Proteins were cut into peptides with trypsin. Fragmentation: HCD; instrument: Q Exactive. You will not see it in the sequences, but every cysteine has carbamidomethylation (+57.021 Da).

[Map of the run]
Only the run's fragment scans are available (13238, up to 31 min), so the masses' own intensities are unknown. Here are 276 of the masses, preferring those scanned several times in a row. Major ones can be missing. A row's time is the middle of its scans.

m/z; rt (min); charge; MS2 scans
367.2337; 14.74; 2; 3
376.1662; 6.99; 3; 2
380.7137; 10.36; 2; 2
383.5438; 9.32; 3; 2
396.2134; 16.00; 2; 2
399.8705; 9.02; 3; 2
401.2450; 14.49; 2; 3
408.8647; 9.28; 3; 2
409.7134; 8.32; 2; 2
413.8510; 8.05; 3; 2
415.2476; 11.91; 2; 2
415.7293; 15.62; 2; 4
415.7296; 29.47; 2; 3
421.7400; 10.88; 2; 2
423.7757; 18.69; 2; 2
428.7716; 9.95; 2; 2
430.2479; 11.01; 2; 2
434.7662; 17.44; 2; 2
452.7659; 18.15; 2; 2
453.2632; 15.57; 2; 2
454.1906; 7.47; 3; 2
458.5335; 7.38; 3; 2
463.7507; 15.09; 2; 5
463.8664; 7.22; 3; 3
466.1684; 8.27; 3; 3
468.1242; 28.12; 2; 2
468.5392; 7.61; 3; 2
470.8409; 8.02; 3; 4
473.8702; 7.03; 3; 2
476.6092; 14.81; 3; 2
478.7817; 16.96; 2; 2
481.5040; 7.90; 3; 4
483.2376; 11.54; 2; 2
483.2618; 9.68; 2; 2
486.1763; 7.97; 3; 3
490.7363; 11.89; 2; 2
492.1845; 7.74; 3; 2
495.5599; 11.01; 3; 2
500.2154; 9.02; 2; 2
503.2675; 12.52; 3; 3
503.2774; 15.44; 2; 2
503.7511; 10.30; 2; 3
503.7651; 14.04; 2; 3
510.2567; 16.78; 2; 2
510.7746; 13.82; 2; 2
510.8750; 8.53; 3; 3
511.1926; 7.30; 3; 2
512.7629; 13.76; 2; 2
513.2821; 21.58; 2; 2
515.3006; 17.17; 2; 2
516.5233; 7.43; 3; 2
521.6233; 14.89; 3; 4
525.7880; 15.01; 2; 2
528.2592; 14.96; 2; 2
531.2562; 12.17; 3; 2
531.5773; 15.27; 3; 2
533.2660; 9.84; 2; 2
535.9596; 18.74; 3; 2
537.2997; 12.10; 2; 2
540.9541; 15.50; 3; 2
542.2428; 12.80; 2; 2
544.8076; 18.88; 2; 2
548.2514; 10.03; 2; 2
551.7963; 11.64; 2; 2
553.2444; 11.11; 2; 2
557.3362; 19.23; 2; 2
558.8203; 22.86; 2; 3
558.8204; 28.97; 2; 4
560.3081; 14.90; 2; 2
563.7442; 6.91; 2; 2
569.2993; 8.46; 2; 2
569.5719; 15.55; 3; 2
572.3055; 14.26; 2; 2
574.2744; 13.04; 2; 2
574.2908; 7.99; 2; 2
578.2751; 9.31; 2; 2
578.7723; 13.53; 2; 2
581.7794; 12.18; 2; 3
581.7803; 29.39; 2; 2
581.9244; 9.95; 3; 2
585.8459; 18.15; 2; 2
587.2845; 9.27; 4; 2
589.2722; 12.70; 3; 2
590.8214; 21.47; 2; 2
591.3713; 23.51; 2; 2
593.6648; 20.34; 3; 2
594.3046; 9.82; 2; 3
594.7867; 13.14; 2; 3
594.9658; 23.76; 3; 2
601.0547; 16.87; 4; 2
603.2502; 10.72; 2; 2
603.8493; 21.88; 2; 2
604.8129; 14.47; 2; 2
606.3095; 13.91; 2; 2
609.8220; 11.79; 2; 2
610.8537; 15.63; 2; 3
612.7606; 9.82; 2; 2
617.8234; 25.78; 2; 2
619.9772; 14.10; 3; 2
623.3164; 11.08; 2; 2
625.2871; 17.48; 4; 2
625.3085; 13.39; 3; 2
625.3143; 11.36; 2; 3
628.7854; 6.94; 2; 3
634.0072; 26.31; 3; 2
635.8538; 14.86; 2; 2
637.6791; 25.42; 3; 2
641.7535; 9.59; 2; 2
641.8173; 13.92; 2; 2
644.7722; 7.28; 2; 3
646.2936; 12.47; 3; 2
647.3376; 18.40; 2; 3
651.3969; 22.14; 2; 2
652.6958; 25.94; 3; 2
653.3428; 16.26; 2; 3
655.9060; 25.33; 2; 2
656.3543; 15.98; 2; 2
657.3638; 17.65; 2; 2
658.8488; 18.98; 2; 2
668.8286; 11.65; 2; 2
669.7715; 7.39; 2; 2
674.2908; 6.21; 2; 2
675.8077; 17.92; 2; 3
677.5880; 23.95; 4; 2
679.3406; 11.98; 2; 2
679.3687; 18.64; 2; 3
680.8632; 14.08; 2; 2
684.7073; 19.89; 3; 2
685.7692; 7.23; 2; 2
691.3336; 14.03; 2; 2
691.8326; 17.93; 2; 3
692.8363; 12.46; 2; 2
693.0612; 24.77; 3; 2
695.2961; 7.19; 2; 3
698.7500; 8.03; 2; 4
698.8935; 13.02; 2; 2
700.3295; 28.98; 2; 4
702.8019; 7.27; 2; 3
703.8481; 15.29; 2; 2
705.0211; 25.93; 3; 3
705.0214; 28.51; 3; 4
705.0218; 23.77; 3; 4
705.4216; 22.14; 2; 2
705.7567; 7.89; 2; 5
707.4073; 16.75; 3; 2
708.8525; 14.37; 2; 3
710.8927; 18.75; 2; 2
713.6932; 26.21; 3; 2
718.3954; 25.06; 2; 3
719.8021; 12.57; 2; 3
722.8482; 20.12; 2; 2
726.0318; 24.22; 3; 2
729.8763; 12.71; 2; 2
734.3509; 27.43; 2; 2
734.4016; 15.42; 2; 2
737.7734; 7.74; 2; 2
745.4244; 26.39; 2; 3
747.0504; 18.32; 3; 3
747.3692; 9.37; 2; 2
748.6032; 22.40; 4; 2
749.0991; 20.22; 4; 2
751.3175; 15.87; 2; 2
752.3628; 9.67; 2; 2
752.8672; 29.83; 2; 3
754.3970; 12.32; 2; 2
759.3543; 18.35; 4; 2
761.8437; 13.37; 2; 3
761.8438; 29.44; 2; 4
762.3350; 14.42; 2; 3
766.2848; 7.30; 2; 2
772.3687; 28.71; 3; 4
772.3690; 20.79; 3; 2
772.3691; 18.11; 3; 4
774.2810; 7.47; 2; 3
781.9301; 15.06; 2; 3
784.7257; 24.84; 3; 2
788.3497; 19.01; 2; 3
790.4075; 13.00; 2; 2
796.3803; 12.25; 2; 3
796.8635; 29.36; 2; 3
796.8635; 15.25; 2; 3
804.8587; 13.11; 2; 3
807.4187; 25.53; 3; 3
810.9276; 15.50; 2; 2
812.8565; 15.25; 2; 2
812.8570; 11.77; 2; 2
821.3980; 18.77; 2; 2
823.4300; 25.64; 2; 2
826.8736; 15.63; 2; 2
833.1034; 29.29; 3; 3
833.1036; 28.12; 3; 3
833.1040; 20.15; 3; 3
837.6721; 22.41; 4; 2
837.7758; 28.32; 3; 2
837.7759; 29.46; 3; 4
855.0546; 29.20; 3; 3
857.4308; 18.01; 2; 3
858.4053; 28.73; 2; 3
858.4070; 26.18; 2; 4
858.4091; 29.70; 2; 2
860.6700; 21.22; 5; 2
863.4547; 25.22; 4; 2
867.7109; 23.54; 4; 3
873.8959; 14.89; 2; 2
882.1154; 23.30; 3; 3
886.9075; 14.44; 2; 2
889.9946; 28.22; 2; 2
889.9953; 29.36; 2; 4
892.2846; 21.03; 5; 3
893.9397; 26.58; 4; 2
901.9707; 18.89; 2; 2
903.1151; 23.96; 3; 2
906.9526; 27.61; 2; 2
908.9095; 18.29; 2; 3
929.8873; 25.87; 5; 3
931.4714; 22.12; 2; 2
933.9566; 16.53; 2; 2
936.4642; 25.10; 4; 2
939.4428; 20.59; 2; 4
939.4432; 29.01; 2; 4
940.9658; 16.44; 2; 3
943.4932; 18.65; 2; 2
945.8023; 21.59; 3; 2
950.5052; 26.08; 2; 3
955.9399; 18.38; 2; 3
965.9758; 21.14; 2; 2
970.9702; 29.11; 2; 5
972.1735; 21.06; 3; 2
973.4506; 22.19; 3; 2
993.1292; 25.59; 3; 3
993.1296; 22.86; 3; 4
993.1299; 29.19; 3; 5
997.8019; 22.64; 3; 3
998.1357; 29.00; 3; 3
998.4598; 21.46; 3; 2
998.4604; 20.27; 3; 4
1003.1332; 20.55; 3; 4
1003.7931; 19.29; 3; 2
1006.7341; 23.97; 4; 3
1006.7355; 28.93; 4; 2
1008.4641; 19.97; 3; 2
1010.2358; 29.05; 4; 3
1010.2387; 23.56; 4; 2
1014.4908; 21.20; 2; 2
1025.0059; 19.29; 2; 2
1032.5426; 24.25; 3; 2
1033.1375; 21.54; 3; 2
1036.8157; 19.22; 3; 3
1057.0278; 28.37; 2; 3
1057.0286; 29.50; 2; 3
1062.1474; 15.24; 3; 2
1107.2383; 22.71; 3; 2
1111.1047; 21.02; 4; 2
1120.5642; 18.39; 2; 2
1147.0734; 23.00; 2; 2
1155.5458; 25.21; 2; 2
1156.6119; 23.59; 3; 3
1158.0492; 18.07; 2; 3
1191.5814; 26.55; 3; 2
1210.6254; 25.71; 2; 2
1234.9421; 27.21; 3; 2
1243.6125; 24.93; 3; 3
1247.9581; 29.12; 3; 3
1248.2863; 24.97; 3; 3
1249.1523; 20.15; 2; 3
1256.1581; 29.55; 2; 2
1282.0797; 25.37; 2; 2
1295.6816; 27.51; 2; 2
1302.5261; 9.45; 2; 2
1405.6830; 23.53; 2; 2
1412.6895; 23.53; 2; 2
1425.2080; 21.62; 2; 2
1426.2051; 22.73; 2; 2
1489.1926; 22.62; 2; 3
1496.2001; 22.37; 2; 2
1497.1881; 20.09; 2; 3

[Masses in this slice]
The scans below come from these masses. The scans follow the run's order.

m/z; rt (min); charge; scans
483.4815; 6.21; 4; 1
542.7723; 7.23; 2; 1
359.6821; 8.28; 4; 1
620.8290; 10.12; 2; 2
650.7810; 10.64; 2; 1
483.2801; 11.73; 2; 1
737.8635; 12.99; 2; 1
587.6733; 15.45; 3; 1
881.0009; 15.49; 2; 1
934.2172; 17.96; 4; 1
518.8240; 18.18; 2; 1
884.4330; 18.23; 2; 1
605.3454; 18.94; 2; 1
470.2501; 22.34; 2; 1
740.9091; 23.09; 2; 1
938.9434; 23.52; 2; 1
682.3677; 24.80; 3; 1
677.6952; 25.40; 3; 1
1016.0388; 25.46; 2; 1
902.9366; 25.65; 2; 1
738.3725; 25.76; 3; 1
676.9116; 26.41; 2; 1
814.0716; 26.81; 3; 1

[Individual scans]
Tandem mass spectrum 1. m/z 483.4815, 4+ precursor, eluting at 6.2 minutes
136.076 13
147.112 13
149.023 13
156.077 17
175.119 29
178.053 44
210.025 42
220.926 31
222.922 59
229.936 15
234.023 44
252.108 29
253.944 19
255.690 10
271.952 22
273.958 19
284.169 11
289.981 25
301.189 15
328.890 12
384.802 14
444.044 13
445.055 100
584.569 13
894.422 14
Proposed sequence: no confident match

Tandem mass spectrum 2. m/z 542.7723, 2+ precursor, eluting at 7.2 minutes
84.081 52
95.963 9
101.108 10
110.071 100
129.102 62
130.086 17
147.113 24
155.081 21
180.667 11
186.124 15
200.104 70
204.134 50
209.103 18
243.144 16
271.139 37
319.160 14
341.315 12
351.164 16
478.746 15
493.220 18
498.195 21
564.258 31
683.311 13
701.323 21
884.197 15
Proposed sequence: AGAALHASSDGK
ID confidence: 99%
Marked peaks:
147.11: y1
204.13: y2
319.16: y3
493.22: y5
564.26: y6
701.32: y7
351.16: y7 2+
478.75: y10 2+
200.10: b3
271.14: b4
129.10: y1-H2O
130.09: y1-NH3
186.12: y2-H2O
683.31: y7-H2O
243.14: a4
209.10: int(HA)
84.08: Imm-K-NH3
101.11: Imm-K
110.07: Imm-H

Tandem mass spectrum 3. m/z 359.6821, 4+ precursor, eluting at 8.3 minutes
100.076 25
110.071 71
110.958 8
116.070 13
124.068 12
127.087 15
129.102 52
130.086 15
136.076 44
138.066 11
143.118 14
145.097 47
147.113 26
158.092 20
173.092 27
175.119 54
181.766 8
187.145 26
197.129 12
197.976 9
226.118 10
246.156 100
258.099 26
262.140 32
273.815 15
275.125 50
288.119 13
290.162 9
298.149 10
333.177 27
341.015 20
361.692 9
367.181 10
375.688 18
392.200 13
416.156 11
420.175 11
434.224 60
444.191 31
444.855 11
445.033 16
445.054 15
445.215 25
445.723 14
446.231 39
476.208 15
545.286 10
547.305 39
Proposed sequence: HHYSKPPLDDAR
ID confidence: 99%
Marked peaks:
175.12: y1
246.16: y2
476.21: y4
392.20: y7 2+
275.13: b2
138.07: b2 2+
375.69: b6 2+
158.09: y1-NH3
420.18: b3-H2O
110.07: Imm-H
136.08: Imm-Y

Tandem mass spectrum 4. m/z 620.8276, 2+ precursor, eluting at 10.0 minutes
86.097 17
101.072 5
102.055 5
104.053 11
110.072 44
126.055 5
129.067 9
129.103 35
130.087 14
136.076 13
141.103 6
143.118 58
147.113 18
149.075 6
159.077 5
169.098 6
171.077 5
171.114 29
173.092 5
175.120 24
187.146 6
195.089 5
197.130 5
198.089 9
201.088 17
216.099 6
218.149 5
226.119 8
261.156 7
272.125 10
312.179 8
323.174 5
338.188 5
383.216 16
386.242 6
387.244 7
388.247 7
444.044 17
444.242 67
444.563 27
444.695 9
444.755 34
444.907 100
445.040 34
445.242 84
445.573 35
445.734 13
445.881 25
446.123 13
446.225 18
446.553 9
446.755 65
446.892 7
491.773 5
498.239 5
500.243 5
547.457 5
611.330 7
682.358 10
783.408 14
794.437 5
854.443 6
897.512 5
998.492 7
Proposed sequence: AVAGSATALDAHR as its M+1 isotope
ID confidence: 99%
Marked peaks:
175.12: y1
312.18: y2
383.22: y3
498.24: y4
611.33: y5
682.36: y6
783.41: y7
854.44: y8
998.49: y10
171.11: b2
143.12: a2
198.09: int(AGS-H2O)
216.10: int(AGS)
86.10: Imm-L/I
110.07: Imm-H

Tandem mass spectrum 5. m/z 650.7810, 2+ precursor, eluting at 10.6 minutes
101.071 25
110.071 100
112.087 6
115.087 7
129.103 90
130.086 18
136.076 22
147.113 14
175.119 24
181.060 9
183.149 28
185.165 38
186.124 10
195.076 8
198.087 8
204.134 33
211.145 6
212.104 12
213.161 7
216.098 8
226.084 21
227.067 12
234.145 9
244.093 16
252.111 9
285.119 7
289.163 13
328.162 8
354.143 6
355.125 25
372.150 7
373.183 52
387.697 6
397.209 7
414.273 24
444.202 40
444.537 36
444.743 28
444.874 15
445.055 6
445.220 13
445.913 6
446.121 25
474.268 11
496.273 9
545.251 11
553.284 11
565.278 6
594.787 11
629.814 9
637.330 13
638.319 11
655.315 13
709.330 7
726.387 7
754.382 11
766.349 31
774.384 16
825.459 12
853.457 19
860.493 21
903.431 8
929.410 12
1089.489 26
Proposed sequence: QDQYGGSFENR
ID confidence: 99%
Marked peaks:
175.12: y1
289.16: y2
565.28: y4
709.33: y6
766.35: y7
929.41: y8
244.09: b2
372.15: b3
226.08: b2-H2O
227.07: b2-NH3
354.14: b3-H2O
355.13: b3-NH3
101.07: a1
216.10: a2
112.09: Imm-R-NH3
136.08: Imm-Y

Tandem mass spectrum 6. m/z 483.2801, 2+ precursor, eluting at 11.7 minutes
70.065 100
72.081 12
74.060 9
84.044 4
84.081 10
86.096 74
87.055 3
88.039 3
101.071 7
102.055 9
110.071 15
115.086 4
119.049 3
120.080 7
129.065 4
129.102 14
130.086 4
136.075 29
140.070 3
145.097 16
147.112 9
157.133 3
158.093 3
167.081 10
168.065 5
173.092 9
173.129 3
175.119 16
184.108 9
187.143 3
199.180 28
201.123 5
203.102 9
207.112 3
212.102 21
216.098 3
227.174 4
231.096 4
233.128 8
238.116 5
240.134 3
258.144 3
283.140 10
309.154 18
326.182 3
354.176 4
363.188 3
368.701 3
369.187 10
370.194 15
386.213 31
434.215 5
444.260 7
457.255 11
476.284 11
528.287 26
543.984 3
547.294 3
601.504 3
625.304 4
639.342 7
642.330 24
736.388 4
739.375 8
Proposed sequence: LLPNAAPNR
ID confidence: 99%
Marked peaks:
175.12: y1
386.21: y3
457.26: y4
528.29: y5
642.33: y6
739.38: y7
370.19: y7 2+
227.17: b2
158.09: y1-NH3
369.19: y3-NH3
625.30: y6-NH3
199.18: a2
184.11: int(PN-CO)
212.10: int(PN)
240.13: int(AAP)
283.14: int(PNA)
354.18: int(PNAA)
70.07: Imm-P
86.10: Imm-L/I
87.06: Imm-N

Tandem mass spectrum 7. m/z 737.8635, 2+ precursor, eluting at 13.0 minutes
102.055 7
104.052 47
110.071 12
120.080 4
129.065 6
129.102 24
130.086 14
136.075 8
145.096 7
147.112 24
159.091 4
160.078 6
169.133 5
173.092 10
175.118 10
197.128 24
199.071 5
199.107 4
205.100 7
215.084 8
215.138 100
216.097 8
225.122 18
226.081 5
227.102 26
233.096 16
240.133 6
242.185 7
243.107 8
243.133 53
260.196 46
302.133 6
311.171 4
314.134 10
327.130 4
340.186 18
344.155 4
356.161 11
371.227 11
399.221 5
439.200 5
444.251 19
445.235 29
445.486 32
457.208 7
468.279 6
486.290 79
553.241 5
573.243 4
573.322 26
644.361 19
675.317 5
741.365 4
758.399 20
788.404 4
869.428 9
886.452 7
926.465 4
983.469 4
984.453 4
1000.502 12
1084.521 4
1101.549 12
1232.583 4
Proposed sequence: ELMTNQNASPELK
ID confidence: 99%
Marked peaks:
147.11: y1
260.20: y2
486.29: y4
573.32: y5
644.36: y6
758.40: y7
886.45: y8
1000.50: y9
1101.55: y10
1232.58: y11
243.13: b2
129.10: y1-H2O
130.09: y1-NH3
242.19: y2-H2O
371.23: y3-H2O
468.28: y4-H2O
869.43: y8-NH3
983.47: y9-NH3
1084.52: y10-NH3
225.12: b2-H2O
356.16: b3-H2O
457.21: b4-H2O
102.06: a1
215.14: a2
199.11: int(PE-CO)
205.10: int(MT-CO)
215.08: int(MT-H2O)
216.10: int(TN)
227.10: int(PE)
233.10: int(MT)
243.11: int(NQ)
314.13: int(SPE)
340.19: int(PEL)
344.16: int(TNQ)
104.05: Imm-M

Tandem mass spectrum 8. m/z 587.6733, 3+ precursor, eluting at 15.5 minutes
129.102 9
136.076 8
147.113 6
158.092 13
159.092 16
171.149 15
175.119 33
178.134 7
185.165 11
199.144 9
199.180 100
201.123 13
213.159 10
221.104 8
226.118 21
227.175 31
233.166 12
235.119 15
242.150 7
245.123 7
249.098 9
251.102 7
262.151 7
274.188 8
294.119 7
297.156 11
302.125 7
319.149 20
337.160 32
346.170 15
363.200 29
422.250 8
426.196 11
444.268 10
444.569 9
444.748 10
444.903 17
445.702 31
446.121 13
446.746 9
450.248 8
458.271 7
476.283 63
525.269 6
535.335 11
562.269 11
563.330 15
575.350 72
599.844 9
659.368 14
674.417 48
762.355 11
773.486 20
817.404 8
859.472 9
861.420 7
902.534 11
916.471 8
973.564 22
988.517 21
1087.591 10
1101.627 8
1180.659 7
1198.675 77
Proposed sequence: LLAQHPQAEVVVITSR
ID confidence: 99%
Marked peaks:
175.12: y1
262.15: y2
363.20: y3
476.28: y4
575.35: y5
674.42: y6
773.49: y7
902.53: y8
973.56: y9
1101.63: y10
1198.68: y11
599.84: y11 2+
227.18: b2
563.33: b5
859.47: b8
988.52: b9
1087.59: b10
158.09: y1-NH3
245.12: y2-NH3
346.17: y3-NH3
458.27: y4-H2O
1180.66: y11-H2O
659.37: y12-H2O 2+
199.18: a2
535.34: a5
171.15: int(VV-CO)
185.17: int(VI-CO)
199.14: int(VV)
213.16: int(VI)
226.12: int(PQ)
235.12: int(HP)
297.16: int(PQA)
337.16: int(AQH)
426.20: int(PQAE)
450.25: int(LAQH)
525.27: int(PQAEV)

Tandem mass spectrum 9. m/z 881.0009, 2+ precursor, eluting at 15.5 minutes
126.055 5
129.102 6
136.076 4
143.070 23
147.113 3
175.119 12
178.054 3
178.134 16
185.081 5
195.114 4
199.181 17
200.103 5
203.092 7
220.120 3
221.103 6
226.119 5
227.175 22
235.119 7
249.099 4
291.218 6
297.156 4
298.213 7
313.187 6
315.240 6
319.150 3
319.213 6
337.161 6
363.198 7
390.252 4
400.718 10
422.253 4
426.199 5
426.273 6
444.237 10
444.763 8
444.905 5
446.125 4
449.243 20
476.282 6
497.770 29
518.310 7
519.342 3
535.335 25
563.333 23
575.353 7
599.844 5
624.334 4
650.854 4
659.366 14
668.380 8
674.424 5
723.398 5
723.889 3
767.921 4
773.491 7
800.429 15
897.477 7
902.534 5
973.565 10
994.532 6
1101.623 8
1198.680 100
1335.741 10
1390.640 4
Same neutral mass as scan 8, at another charge and at about the same time. Recurring here: scan 8's y5, y6, y7, y8, y9, y10, y11 and y11 2+.
Proposed sequence: LLAQHPQAEVVVITSR
ID confidence: 99%
Marked peaks:
175.12: y1
363.20: y3
476.28: y4
575.35: y5
674.42: y6
773.49: y7
902.53: y8
973.57: y9
1101.62: y10
1198.68: y11
599.84: y11 2+
1335.74: y12
668.38: y12 2+
767.92: y14 2+
227.18: b2
298.21: b3
426.27: b4
563.33: b5
659.37: y12-H2O 2+
723.40: y13-H2O 2+
723.89: y13-NH3 2+
199.18: a2
535.34: a5
200.10: int(AQ)
226.12: int(PQ)
235.12: int(HP)
297.16: int(PQA)
313.19: int(LAQ)
337.16: int(AQH)
426.20: int(PQAE)
624.33: int(PQAEVV)

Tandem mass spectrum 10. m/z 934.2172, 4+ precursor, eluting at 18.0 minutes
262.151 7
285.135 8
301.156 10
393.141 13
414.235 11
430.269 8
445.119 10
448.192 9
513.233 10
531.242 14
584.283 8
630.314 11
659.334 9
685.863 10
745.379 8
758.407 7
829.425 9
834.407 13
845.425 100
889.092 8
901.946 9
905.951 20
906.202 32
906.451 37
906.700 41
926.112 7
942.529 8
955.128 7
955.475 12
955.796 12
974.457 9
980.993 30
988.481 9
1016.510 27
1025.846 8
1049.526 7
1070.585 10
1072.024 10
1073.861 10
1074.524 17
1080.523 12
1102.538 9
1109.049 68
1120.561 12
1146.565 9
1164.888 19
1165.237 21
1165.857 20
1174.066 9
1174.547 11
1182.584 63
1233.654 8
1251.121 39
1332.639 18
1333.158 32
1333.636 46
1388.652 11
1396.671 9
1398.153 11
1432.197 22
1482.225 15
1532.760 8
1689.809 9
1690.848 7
Proposed sequence: IKGDTGSLVAQYHFGQAGVDSLRPYVEGGFGHQSR
ID confidence: 99%
Marked peaks:
262.15: y2
584.28: y5
974.46: y9
1333.64: y12
745.38: y13 2+
845.43: y15 2+
980.99: y18 2+
1016.51: y19 2+
1080.52: y20 2+
1109.05: y21 2+
1182.58: y22 2+
1251.12: y23 2+
834.41: y23 3+
1332.64: y24 2+
1396.67: y25 2+
1432.20: y26 2+
955.13: y26 3+
1025.85: y28 3+
1073.86: y30 3+
1164.89: y33 3+
905.95: y34 4+
414.24: b4
659.33: b7
942.53: b10
1070.59: b11
1233.65: b12
685.86: b13 2+
1072.02: y20-NH3 2+
1174.07: y22-NH3 2+
285.14: int(HF)
906.20: y34 4+ isotope
906.45: y34 4+ 2nd isotope
906.70: y34 4+ 3rd isotope

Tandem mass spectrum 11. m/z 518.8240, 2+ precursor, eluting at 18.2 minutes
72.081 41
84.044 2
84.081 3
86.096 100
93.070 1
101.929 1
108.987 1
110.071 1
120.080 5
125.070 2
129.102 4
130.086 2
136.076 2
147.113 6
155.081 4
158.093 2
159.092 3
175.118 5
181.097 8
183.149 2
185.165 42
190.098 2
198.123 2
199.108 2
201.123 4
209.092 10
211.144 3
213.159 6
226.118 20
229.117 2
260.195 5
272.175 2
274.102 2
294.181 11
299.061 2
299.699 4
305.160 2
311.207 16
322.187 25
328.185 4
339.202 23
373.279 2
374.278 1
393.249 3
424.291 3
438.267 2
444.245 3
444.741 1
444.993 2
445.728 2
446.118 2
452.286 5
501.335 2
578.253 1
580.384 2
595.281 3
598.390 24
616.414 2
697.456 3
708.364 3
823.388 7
Proposed sequence: (pyro)-QPIVKDLLK
ID confidence: 35%
Marked peaks:
147.11: y1
260.20: y2
373.28: y3
209.09: b2
129.10: y1-H2O
130.09: y1-NH3
598.39: y5-H2O
299.70: y5-H2O 2+
697.46: y6-H2O
84.04: a1
181.10: a2
294.18: a3
183.15: int(PI-CO)
185.17: int(IV-CO)
201.12: int(DL-CO)
211.14: int(PI)
213.16: int(IV)
229.12: int(DL)
72.08: Imm-V
84.08: Imm-K-NH3
86.10: Imm-L/I

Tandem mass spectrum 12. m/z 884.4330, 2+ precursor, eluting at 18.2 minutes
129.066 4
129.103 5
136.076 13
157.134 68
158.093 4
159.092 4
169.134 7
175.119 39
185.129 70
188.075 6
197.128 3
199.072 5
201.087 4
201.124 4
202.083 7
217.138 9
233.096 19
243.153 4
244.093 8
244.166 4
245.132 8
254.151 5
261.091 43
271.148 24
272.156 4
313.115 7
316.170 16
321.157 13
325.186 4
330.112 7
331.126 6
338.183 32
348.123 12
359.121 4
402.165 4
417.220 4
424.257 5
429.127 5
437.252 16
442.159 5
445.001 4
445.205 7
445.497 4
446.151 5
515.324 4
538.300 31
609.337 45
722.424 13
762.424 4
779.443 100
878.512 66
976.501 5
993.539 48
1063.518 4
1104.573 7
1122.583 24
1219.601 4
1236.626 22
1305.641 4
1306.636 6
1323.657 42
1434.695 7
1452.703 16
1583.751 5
Proposed sequence: ALMESNEDVGLATVYR
ID confidence: 99%
Marked peaks:
175.12: y1
338.18: y2
437.25: y3
538.30: y4
609.34: y5
722.42: y6
779.44: y7
878.51: y8
993.54: y9
1122.58: y10
1236.63: y11
1323.66: y12
1452.70: y13
1583.75: y14
185.13: b2
316.17: b3
158.09: y1-NH3
321.16: y2-NH3
1104.57: y10-H2O
1219.60: y11-NH3
1305.64: y12-H2O
1306.64: y12-NH3
1434.70: y13-H2O
157.13: a2
201.12: int(TV)
202.08: int(SN)
217.14: int(LM-CO)
233.10: int(ME-CO)
244.09: int(NE)
245.13: int(LM)
261.09: int(ME)
313.12: int(ESN-H2O)
330.11: int(MES-H2O)
331.13: int(ESN)
348.12: int(MES)
359.12: int(NED)
446.15: int(SNED)
136.08: Imm-Y

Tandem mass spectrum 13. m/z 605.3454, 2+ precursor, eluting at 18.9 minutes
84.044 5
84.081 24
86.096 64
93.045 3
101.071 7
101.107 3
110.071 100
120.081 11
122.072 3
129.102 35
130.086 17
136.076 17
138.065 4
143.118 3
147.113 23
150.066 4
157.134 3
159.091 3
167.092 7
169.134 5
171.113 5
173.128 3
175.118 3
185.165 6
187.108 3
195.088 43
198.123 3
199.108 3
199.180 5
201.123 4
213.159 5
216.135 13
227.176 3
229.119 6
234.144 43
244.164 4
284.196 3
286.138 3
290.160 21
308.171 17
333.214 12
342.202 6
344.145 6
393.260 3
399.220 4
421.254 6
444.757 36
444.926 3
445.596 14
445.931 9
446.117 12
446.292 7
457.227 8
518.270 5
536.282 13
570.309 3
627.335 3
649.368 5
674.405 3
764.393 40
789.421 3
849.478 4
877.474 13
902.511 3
Proposed sequence: HGLIDLDIVSK
ID confidence: 99%
Marked peaks:
147.11: y1
234.14: y2
333.21: y3
446.29: y4
674.41: y6
789.42: y7
902.51: y8
195.09: b2
308.17: b3
421.25: b4
536.28: b5
649.37: b6
764.39: b7
877.47: b8
129.10: y1-H2O
130.09: y1-NH3
216.14: y2-H2O
290.16: b3-H2O
518.27: b5-H2O
167.09: a2
393.26: a4
849.48: a8
143.12: int(GL-CO)
171.11: int(GL)
185.17: int(IV-CO)
187.11: int(VS)
199.18: int(LI-CO)
201.12: int(ID-CO)
213.16: int(IV)
227.18: int(LI)
229.12: int(ID)
284.20: int(GLI)
342.20: int(LID)
344.15: int(DLD)
399.22: int(GLID)
457.23: int(IDLD)
84.08: Imm-K-NH3
86.10: Imm-L/I
101.11: Imm-K
110.07: Imm-H

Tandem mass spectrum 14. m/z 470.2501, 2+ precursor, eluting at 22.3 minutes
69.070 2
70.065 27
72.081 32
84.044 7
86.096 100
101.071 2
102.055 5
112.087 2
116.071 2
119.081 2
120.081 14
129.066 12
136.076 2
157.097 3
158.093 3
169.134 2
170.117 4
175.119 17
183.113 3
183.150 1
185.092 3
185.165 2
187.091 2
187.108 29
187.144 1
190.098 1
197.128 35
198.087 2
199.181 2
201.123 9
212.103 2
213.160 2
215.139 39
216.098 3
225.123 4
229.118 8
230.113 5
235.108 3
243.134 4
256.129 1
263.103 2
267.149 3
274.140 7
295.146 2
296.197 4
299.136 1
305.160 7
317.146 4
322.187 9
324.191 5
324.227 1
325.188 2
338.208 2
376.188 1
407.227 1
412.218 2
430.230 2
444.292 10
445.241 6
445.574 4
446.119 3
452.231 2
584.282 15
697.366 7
Proposed sequence: EILDFFR
ID confidence: 50%
Marked peaks:
175.12: y1
322.19: y2
584.28: y4
697.37: y5
243.13: b2
158.09: y1-NH3
305.16: y2-NH3
452.23: y3-NH3
225.12: b2-H2O
338.21: b3-H2O
102.06: a1
215.14: a2
201.12: int(LD-CO)
229.12: int(LD)
235.11: int(DF-CO)
263.10: int(DF)
267.15: int(FF-CO)
295.15: int(FF)
376.19: int(LDF)
84.04: Imm-E-H2O
86.10: Imm-L/I
112.09: Imm-R-NH3
120.08: Imm-F

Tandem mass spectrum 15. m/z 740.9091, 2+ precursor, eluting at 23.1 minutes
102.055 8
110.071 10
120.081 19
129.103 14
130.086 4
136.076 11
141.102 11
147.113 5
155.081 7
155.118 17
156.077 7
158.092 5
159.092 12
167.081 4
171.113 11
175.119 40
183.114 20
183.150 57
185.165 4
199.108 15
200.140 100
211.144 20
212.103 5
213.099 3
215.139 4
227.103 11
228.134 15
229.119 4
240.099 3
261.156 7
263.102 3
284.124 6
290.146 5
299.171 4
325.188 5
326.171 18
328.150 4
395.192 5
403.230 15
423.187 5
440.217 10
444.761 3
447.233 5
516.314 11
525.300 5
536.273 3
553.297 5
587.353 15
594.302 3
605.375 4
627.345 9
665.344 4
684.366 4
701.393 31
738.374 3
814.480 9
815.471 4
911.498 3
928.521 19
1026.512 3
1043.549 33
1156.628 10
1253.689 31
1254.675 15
Proposed sequence: NIPLDNLNAILDR
ID confidence: 99%
Marked peaks:
175.12: y1
290.15: y2
403.23: y3
516.31: y4
587.35: y5
701.39: y6
814.48: y7
928.52: y8
1043.55: y9
1156.63: y10
1253.69: y11
627.35: y11 2+
228.13: b2
325.19: b3
553.30: b5
158.09: y1-NH3
684.37: y6-NH3
911.50: y8-NH3
536.27: b5-NH3
200.14: a2
525.30: a5
183.15: int(IP-CO)
211.14: int(IP)
229.12: int(LD)
299.17: int(LNA)
326.17: int(PLD)
440.22: int(PLDN)

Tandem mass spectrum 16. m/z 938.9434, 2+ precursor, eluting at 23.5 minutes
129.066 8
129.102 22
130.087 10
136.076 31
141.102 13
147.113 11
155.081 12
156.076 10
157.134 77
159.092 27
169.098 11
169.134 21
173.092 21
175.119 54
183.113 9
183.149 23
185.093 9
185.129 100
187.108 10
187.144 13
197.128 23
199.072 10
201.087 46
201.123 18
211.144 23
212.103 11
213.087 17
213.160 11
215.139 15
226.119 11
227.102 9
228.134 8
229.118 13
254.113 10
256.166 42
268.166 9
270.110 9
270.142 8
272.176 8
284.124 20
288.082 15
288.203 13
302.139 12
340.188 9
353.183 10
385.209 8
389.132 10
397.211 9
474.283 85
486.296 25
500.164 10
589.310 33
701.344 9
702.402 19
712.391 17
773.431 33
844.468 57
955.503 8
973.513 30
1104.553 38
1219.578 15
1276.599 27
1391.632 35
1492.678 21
Proposed sequence: ALAETN(deam)GDMEAAIDWLR
ID confidence: 90%
Marked peaks:
175.12: y1
288.20: y2
474.28: y3
589.31: y4
773.43: y6
844.47: y7
973.51: y8
1104.55: y9
1219.58: y10
1276.60: y11
1391.63: y12
1492.68: y13
185.13: b2
256.17: b3
385.21: b4
955.50: y8-H2O
157.13: a2
173.09: int(AE-CO)
201.09: int(AE)
201.12: int(ID-CO)
229.12: int(ID)
288.08: int(N(deam)GD)
389.13: int(TN(deam)GD)
159.09: Imm-W

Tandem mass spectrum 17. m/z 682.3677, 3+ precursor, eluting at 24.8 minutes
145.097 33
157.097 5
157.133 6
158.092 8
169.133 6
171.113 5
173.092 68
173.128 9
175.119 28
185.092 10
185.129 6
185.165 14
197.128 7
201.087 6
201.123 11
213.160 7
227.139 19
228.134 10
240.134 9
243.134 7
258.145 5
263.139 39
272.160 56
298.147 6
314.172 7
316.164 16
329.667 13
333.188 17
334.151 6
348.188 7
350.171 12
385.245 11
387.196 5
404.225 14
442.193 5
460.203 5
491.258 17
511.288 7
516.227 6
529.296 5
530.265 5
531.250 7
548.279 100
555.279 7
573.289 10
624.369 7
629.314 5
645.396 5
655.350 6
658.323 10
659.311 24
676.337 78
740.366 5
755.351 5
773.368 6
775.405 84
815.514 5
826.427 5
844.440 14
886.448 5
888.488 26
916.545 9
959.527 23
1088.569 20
Proposed sequence: TAVIGSLSDIEAIVQGSAGTR
ID confidence: 99%
Marked peaks:
175.12: y1
333.19: y3
404.23: y4
491.26: y5
548.28: y6
676.34: y7
775.41: y8
888.49: y9
959.53: y10
1088.57: y11
173.09: b2
272.16: b3
385.25: b4
529.30: b6
844.44: b9
158.09: y1-NH3
316.16: y3-NH3
387.20: y4-NH3
530.27: y6-H2O
531.25: y6-NH3
658.32: y7-H2O
659.31: y7-NH3
329.67: y7-H2O 2+
511.29: b6-H2O
624.37: b7-H2O
826.43: b9-H2O
145.10: a2
157.13: int(AI-CO)
171.11: int(AV)
173.13: int(SL-CO)
185.13: int(AI)
185.17: int(VI-CO)
201.09: int(EA)
201.12: int(SL)
213.16: int(VI)
228.13: int(VQ)
240.13: int(IGS-H2O)
243.13: int(IE)
258.15: int(IGS)
314.17: int(IEA)

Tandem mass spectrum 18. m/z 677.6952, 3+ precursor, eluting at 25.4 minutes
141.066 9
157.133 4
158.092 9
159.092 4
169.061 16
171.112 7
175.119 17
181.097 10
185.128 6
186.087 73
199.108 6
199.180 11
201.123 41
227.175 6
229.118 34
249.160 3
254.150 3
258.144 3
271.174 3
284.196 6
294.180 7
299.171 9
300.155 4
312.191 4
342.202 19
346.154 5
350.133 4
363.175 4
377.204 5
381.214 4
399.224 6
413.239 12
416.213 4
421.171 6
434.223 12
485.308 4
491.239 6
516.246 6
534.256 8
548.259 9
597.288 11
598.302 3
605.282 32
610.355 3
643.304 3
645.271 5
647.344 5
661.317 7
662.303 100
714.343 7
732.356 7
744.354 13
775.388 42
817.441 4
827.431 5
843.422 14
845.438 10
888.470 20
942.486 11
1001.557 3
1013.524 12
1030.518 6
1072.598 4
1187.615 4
Proposed sequence: ANIPTISFDAIIIGGGGAGMR
ID confidence: 99%
Marked peaks:
175.12: y1
434.22: y4
491.24: y5
548.26: y6
605.28: y7
662.30: y8
775.39: y9
888.47: y10
1001.56: y11
1072.60: y12
1187.62: y13
186.09: b2
299.17: b3
610.36: b6
1030.52: b10
346.15: y3-NH3
645.27: y8-NH3
169.06: b2-NH3
827.43: b8-NH3
158.09: a2
271.17: a3
157.13: int(AI-CO)
171.11: int(IG)
181.10: int(PT-H2O)
185.13: int(AI)
199.11: int(PT)
199.18: int(II-CO)
201.12: int(IS)
227.18: int(II)
284.20: int(IIG)
294.18: int(IPT-H2O)
300.16: int(DAI)
312.19: int(IPT)
350.13: int(SFD)
399.22: int(PTIS)
413.24: int(DAII)
421.17: int(SFDA)
661.32: int(PTISFD)

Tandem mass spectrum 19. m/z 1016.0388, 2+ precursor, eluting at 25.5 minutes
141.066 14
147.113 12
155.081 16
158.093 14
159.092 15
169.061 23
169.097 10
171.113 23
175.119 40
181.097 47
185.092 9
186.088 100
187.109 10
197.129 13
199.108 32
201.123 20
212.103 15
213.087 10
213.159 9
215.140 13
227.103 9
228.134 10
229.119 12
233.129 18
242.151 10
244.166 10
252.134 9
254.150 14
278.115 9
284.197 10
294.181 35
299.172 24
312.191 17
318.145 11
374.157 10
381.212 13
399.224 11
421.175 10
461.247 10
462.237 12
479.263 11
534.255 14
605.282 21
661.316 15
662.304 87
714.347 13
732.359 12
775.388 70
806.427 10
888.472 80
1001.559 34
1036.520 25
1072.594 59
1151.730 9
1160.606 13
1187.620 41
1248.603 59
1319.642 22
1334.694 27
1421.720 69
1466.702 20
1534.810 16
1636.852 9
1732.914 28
The same neutral mass as scan 18, at another charge and at about the same time. Recurring here: scan 18's y1, y7, y8, y9, y10, y11, y12 and y13.
Proposed sequence: ANIPTISFDAIIIGGGGAGMR
ID confidence: 99%
Marked peaks:
175.12: y1
605.28: y7
662.30: y8
775.39: y9
888.47: y10
1001.56: y11
1072.59: y12
1187.62: y13
1334.69: y14
1421.72: y15
1534.81: y16
1732.91: y18
186.09: b2
299.17: b3
169.06: b2-NH3
479.26: b5-H2O
158.09: a2
171.11: int(IG)
181.10: int(PT-H2O)
197.13: int(TI-H2O)
199.11: int(PT)
201.12: int(IS)
215.14: int(TI)
228.13: int(NI)
284.20: int(IIG)
294.18: int(IPT-H2O)
312.19: int(IPT)
399.22: int(PTIS)
421.18: int(SFDA)
661.32: int(PTISFD)

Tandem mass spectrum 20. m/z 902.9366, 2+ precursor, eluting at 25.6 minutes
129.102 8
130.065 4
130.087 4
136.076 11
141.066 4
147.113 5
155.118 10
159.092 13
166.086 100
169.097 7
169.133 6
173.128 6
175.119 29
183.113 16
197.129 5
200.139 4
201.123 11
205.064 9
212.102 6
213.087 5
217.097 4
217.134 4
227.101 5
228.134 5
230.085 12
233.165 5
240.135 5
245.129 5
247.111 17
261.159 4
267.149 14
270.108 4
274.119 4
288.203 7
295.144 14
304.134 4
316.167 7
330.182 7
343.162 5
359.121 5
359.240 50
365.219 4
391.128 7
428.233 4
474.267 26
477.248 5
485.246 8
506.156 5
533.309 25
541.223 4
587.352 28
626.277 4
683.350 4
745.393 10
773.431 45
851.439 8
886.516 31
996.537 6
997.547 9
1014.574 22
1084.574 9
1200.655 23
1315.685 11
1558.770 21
Proposed sequence: VM(ox)GGEDWQLWIDALR
ID confidence: 99%
Marked peaks:
175.12: y1
288.20: y2
359.24: y3
474.27: y4
587.35: y5
773.43: y6
886.52: y7
1014.57: y8
1200.66: y9
1315.69: y10
1558.77: y13
247.11: b2
304.13: b3
997.55: y8-NH3
183.11: b2-CH4SO
240.14: b3-CH4SO
541.22: b6-CH4SO
205.06: int(M(ox)G)
359.12: int(GGED)
391.13: int(M(ox)GGE)
428.23: int(WQL)
159.09: Imm-W

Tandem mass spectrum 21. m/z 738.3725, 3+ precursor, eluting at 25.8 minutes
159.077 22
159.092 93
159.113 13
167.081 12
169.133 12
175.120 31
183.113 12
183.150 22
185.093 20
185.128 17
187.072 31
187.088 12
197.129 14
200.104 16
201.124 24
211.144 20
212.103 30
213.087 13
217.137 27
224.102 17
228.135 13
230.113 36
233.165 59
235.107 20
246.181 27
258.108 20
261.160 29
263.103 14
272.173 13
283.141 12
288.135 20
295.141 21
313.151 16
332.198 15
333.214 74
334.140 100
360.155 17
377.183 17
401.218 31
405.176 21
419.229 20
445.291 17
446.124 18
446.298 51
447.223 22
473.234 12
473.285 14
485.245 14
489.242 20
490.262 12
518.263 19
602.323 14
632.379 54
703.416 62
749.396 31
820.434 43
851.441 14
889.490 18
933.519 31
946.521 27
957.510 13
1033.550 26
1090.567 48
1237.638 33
Proposed sequence: ADFIAAGTTQFGSGWAWLSVK
ID confidence: 99%
Marked peaks:
246.18: y2
333.21: y3
446.30: y4
632.38: y5
703.42: y6
889.49: y7
946.52: y8
1033.55: y9
1090.57: y10
1237.64: y11
187.07: b2
334.14: b3
447.22: b4
518.26: b5
159.08: a2
419.23: a4
183.11: int(LS-H2O)
185.13: int(IA)
200.10: int(AAG)
201.12: int(LS)
212.10: int(TQ-H2O)
230.11: int(TQ)
233.17: int(FI-CO)
235.11: int(DF-CO)
261.16: int(FI)
263.10: int(DF)
332.20: int(FIA)
377.18: int(TQF)
159.09: Imm-W

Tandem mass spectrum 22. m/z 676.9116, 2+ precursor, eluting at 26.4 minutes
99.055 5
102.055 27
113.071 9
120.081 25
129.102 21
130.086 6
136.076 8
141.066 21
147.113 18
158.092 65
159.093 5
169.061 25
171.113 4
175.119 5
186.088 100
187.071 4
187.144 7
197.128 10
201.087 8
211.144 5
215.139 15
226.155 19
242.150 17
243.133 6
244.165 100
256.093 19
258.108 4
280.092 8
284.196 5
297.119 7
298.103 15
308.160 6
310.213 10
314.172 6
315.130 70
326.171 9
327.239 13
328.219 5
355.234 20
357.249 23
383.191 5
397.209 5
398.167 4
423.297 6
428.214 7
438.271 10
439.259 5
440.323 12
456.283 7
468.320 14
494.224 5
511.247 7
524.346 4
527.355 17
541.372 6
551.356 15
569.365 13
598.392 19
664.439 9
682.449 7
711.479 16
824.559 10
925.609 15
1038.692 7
Proposed sequence: NAELTLLAGLLPK
ID confidence: 99%
Marked peaks:
147.11: y1
244.17: y2
357.25: y3
527.36: y5
598.39: y6
711.48: y7
824.56: y8
925.61: y9
1038.69: y10
186.09: b2
315.13: b3
428.21: b4
129.10: y1-H2O
130.09: y1-NH3
226.16: y2-H2O
169.06: b2-NH3
297.12: b3-H2O
298.10: b3-NH3
511.25: b5-H2O
158.09: a2
171.11: int(GL)
187.14: int(LT-CO)
197.13: int(LT-H2O)
201.09: int(AE)
211.14: int(LP)
215.14: int(LT)
242.15: int(LAG)
243.13: int(EL)
284.20: int(GLL)
314.17: int(AEL)
355.23: int(LLAG)
102.06: Imm-E

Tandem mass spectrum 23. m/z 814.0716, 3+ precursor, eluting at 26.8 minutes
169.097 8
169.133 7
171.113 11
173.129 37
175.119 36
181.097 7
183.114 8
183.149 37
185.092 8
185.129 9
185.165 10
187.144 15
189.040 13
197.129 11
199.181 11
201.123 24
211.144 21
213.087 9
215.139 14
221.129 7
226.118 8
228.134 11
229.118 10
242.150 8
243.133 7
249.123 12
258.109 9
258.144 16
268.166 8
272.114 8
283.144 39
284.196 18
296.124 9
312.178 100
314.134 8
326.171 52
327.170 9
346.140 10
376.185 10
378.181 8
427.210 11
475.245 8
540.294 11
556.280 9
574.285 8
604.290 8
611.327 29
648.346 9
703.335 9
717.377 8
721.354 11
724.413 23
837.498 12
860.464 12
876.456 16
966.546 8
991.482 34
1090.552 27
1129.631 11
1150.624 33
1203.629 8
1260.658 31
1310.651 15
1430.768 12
Proposed sequence: FYPLDFTFVCPSELIALDHR
ID confidence: 99%
Marked peaks:
175.12: y1
312.18: y2
427.21: y3
540.29: y4
611.33: y5
724.41: y6
837.50: y7
966.55: y8
1150.62: y10
1310.65: y11
283.14: a2
296.12: int(PSE-H2O)
314.13: int(PSE)
326.17: int(PLD)
376.19: int(LDF)
574.29: int(PLDFT)
721.35: int(PLDFTF)

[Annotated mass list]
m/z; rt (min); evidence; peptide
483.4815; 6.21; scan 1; unlabelled
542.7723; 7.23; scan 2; AGAALHASSDGK
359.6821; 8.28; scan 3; HHYSKPPLDDAR
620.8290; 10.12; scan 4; AVAGSATALDAHR as its M+1 isotope
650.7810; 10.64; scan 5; QDQYGGSFENR
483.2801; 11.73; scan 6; LLPNAAPNR
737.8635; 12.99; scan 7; ELMTNQNASPELK
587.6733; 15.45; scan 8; LLAQHPQAEVVVITSR
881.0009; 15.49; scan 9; LLAQHPQAEVVVITSR
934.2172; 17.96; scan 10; IKGDTGSLVAQYHFGQAGVDSLRPYVEGGFGHQSR
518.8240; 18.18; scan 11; (pyro)-QPIVKDLLK (only a guess)
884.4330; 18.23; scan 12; ALMESNEDVGLATVYR
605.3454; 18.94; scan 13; HGLIDLDIVSK
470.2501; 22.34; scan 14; EILDFFR (only a guess)
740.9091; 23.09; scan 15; NIPLDNLNAILDR
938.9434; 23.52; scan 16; ALAETN(deam)GDMEAAIDWLR
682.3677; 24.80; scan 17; TAVIGSLSDIEAIVQGSAGTR
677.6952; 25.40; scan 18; ANIPTISFDAIIIGGGGAGMR
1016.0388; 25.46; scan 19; ANIPTISFDAIIIGGGGAGMR
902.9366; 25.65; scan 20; VM(ox)GGEDWQLWIDALR
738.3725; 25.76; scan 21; ADFIAAGTTQFGSGWAWLSVK
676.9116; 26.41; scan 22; NAELTLLAGLLPK
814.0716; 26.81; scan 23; FYPLDFTFVCPSELIALDHR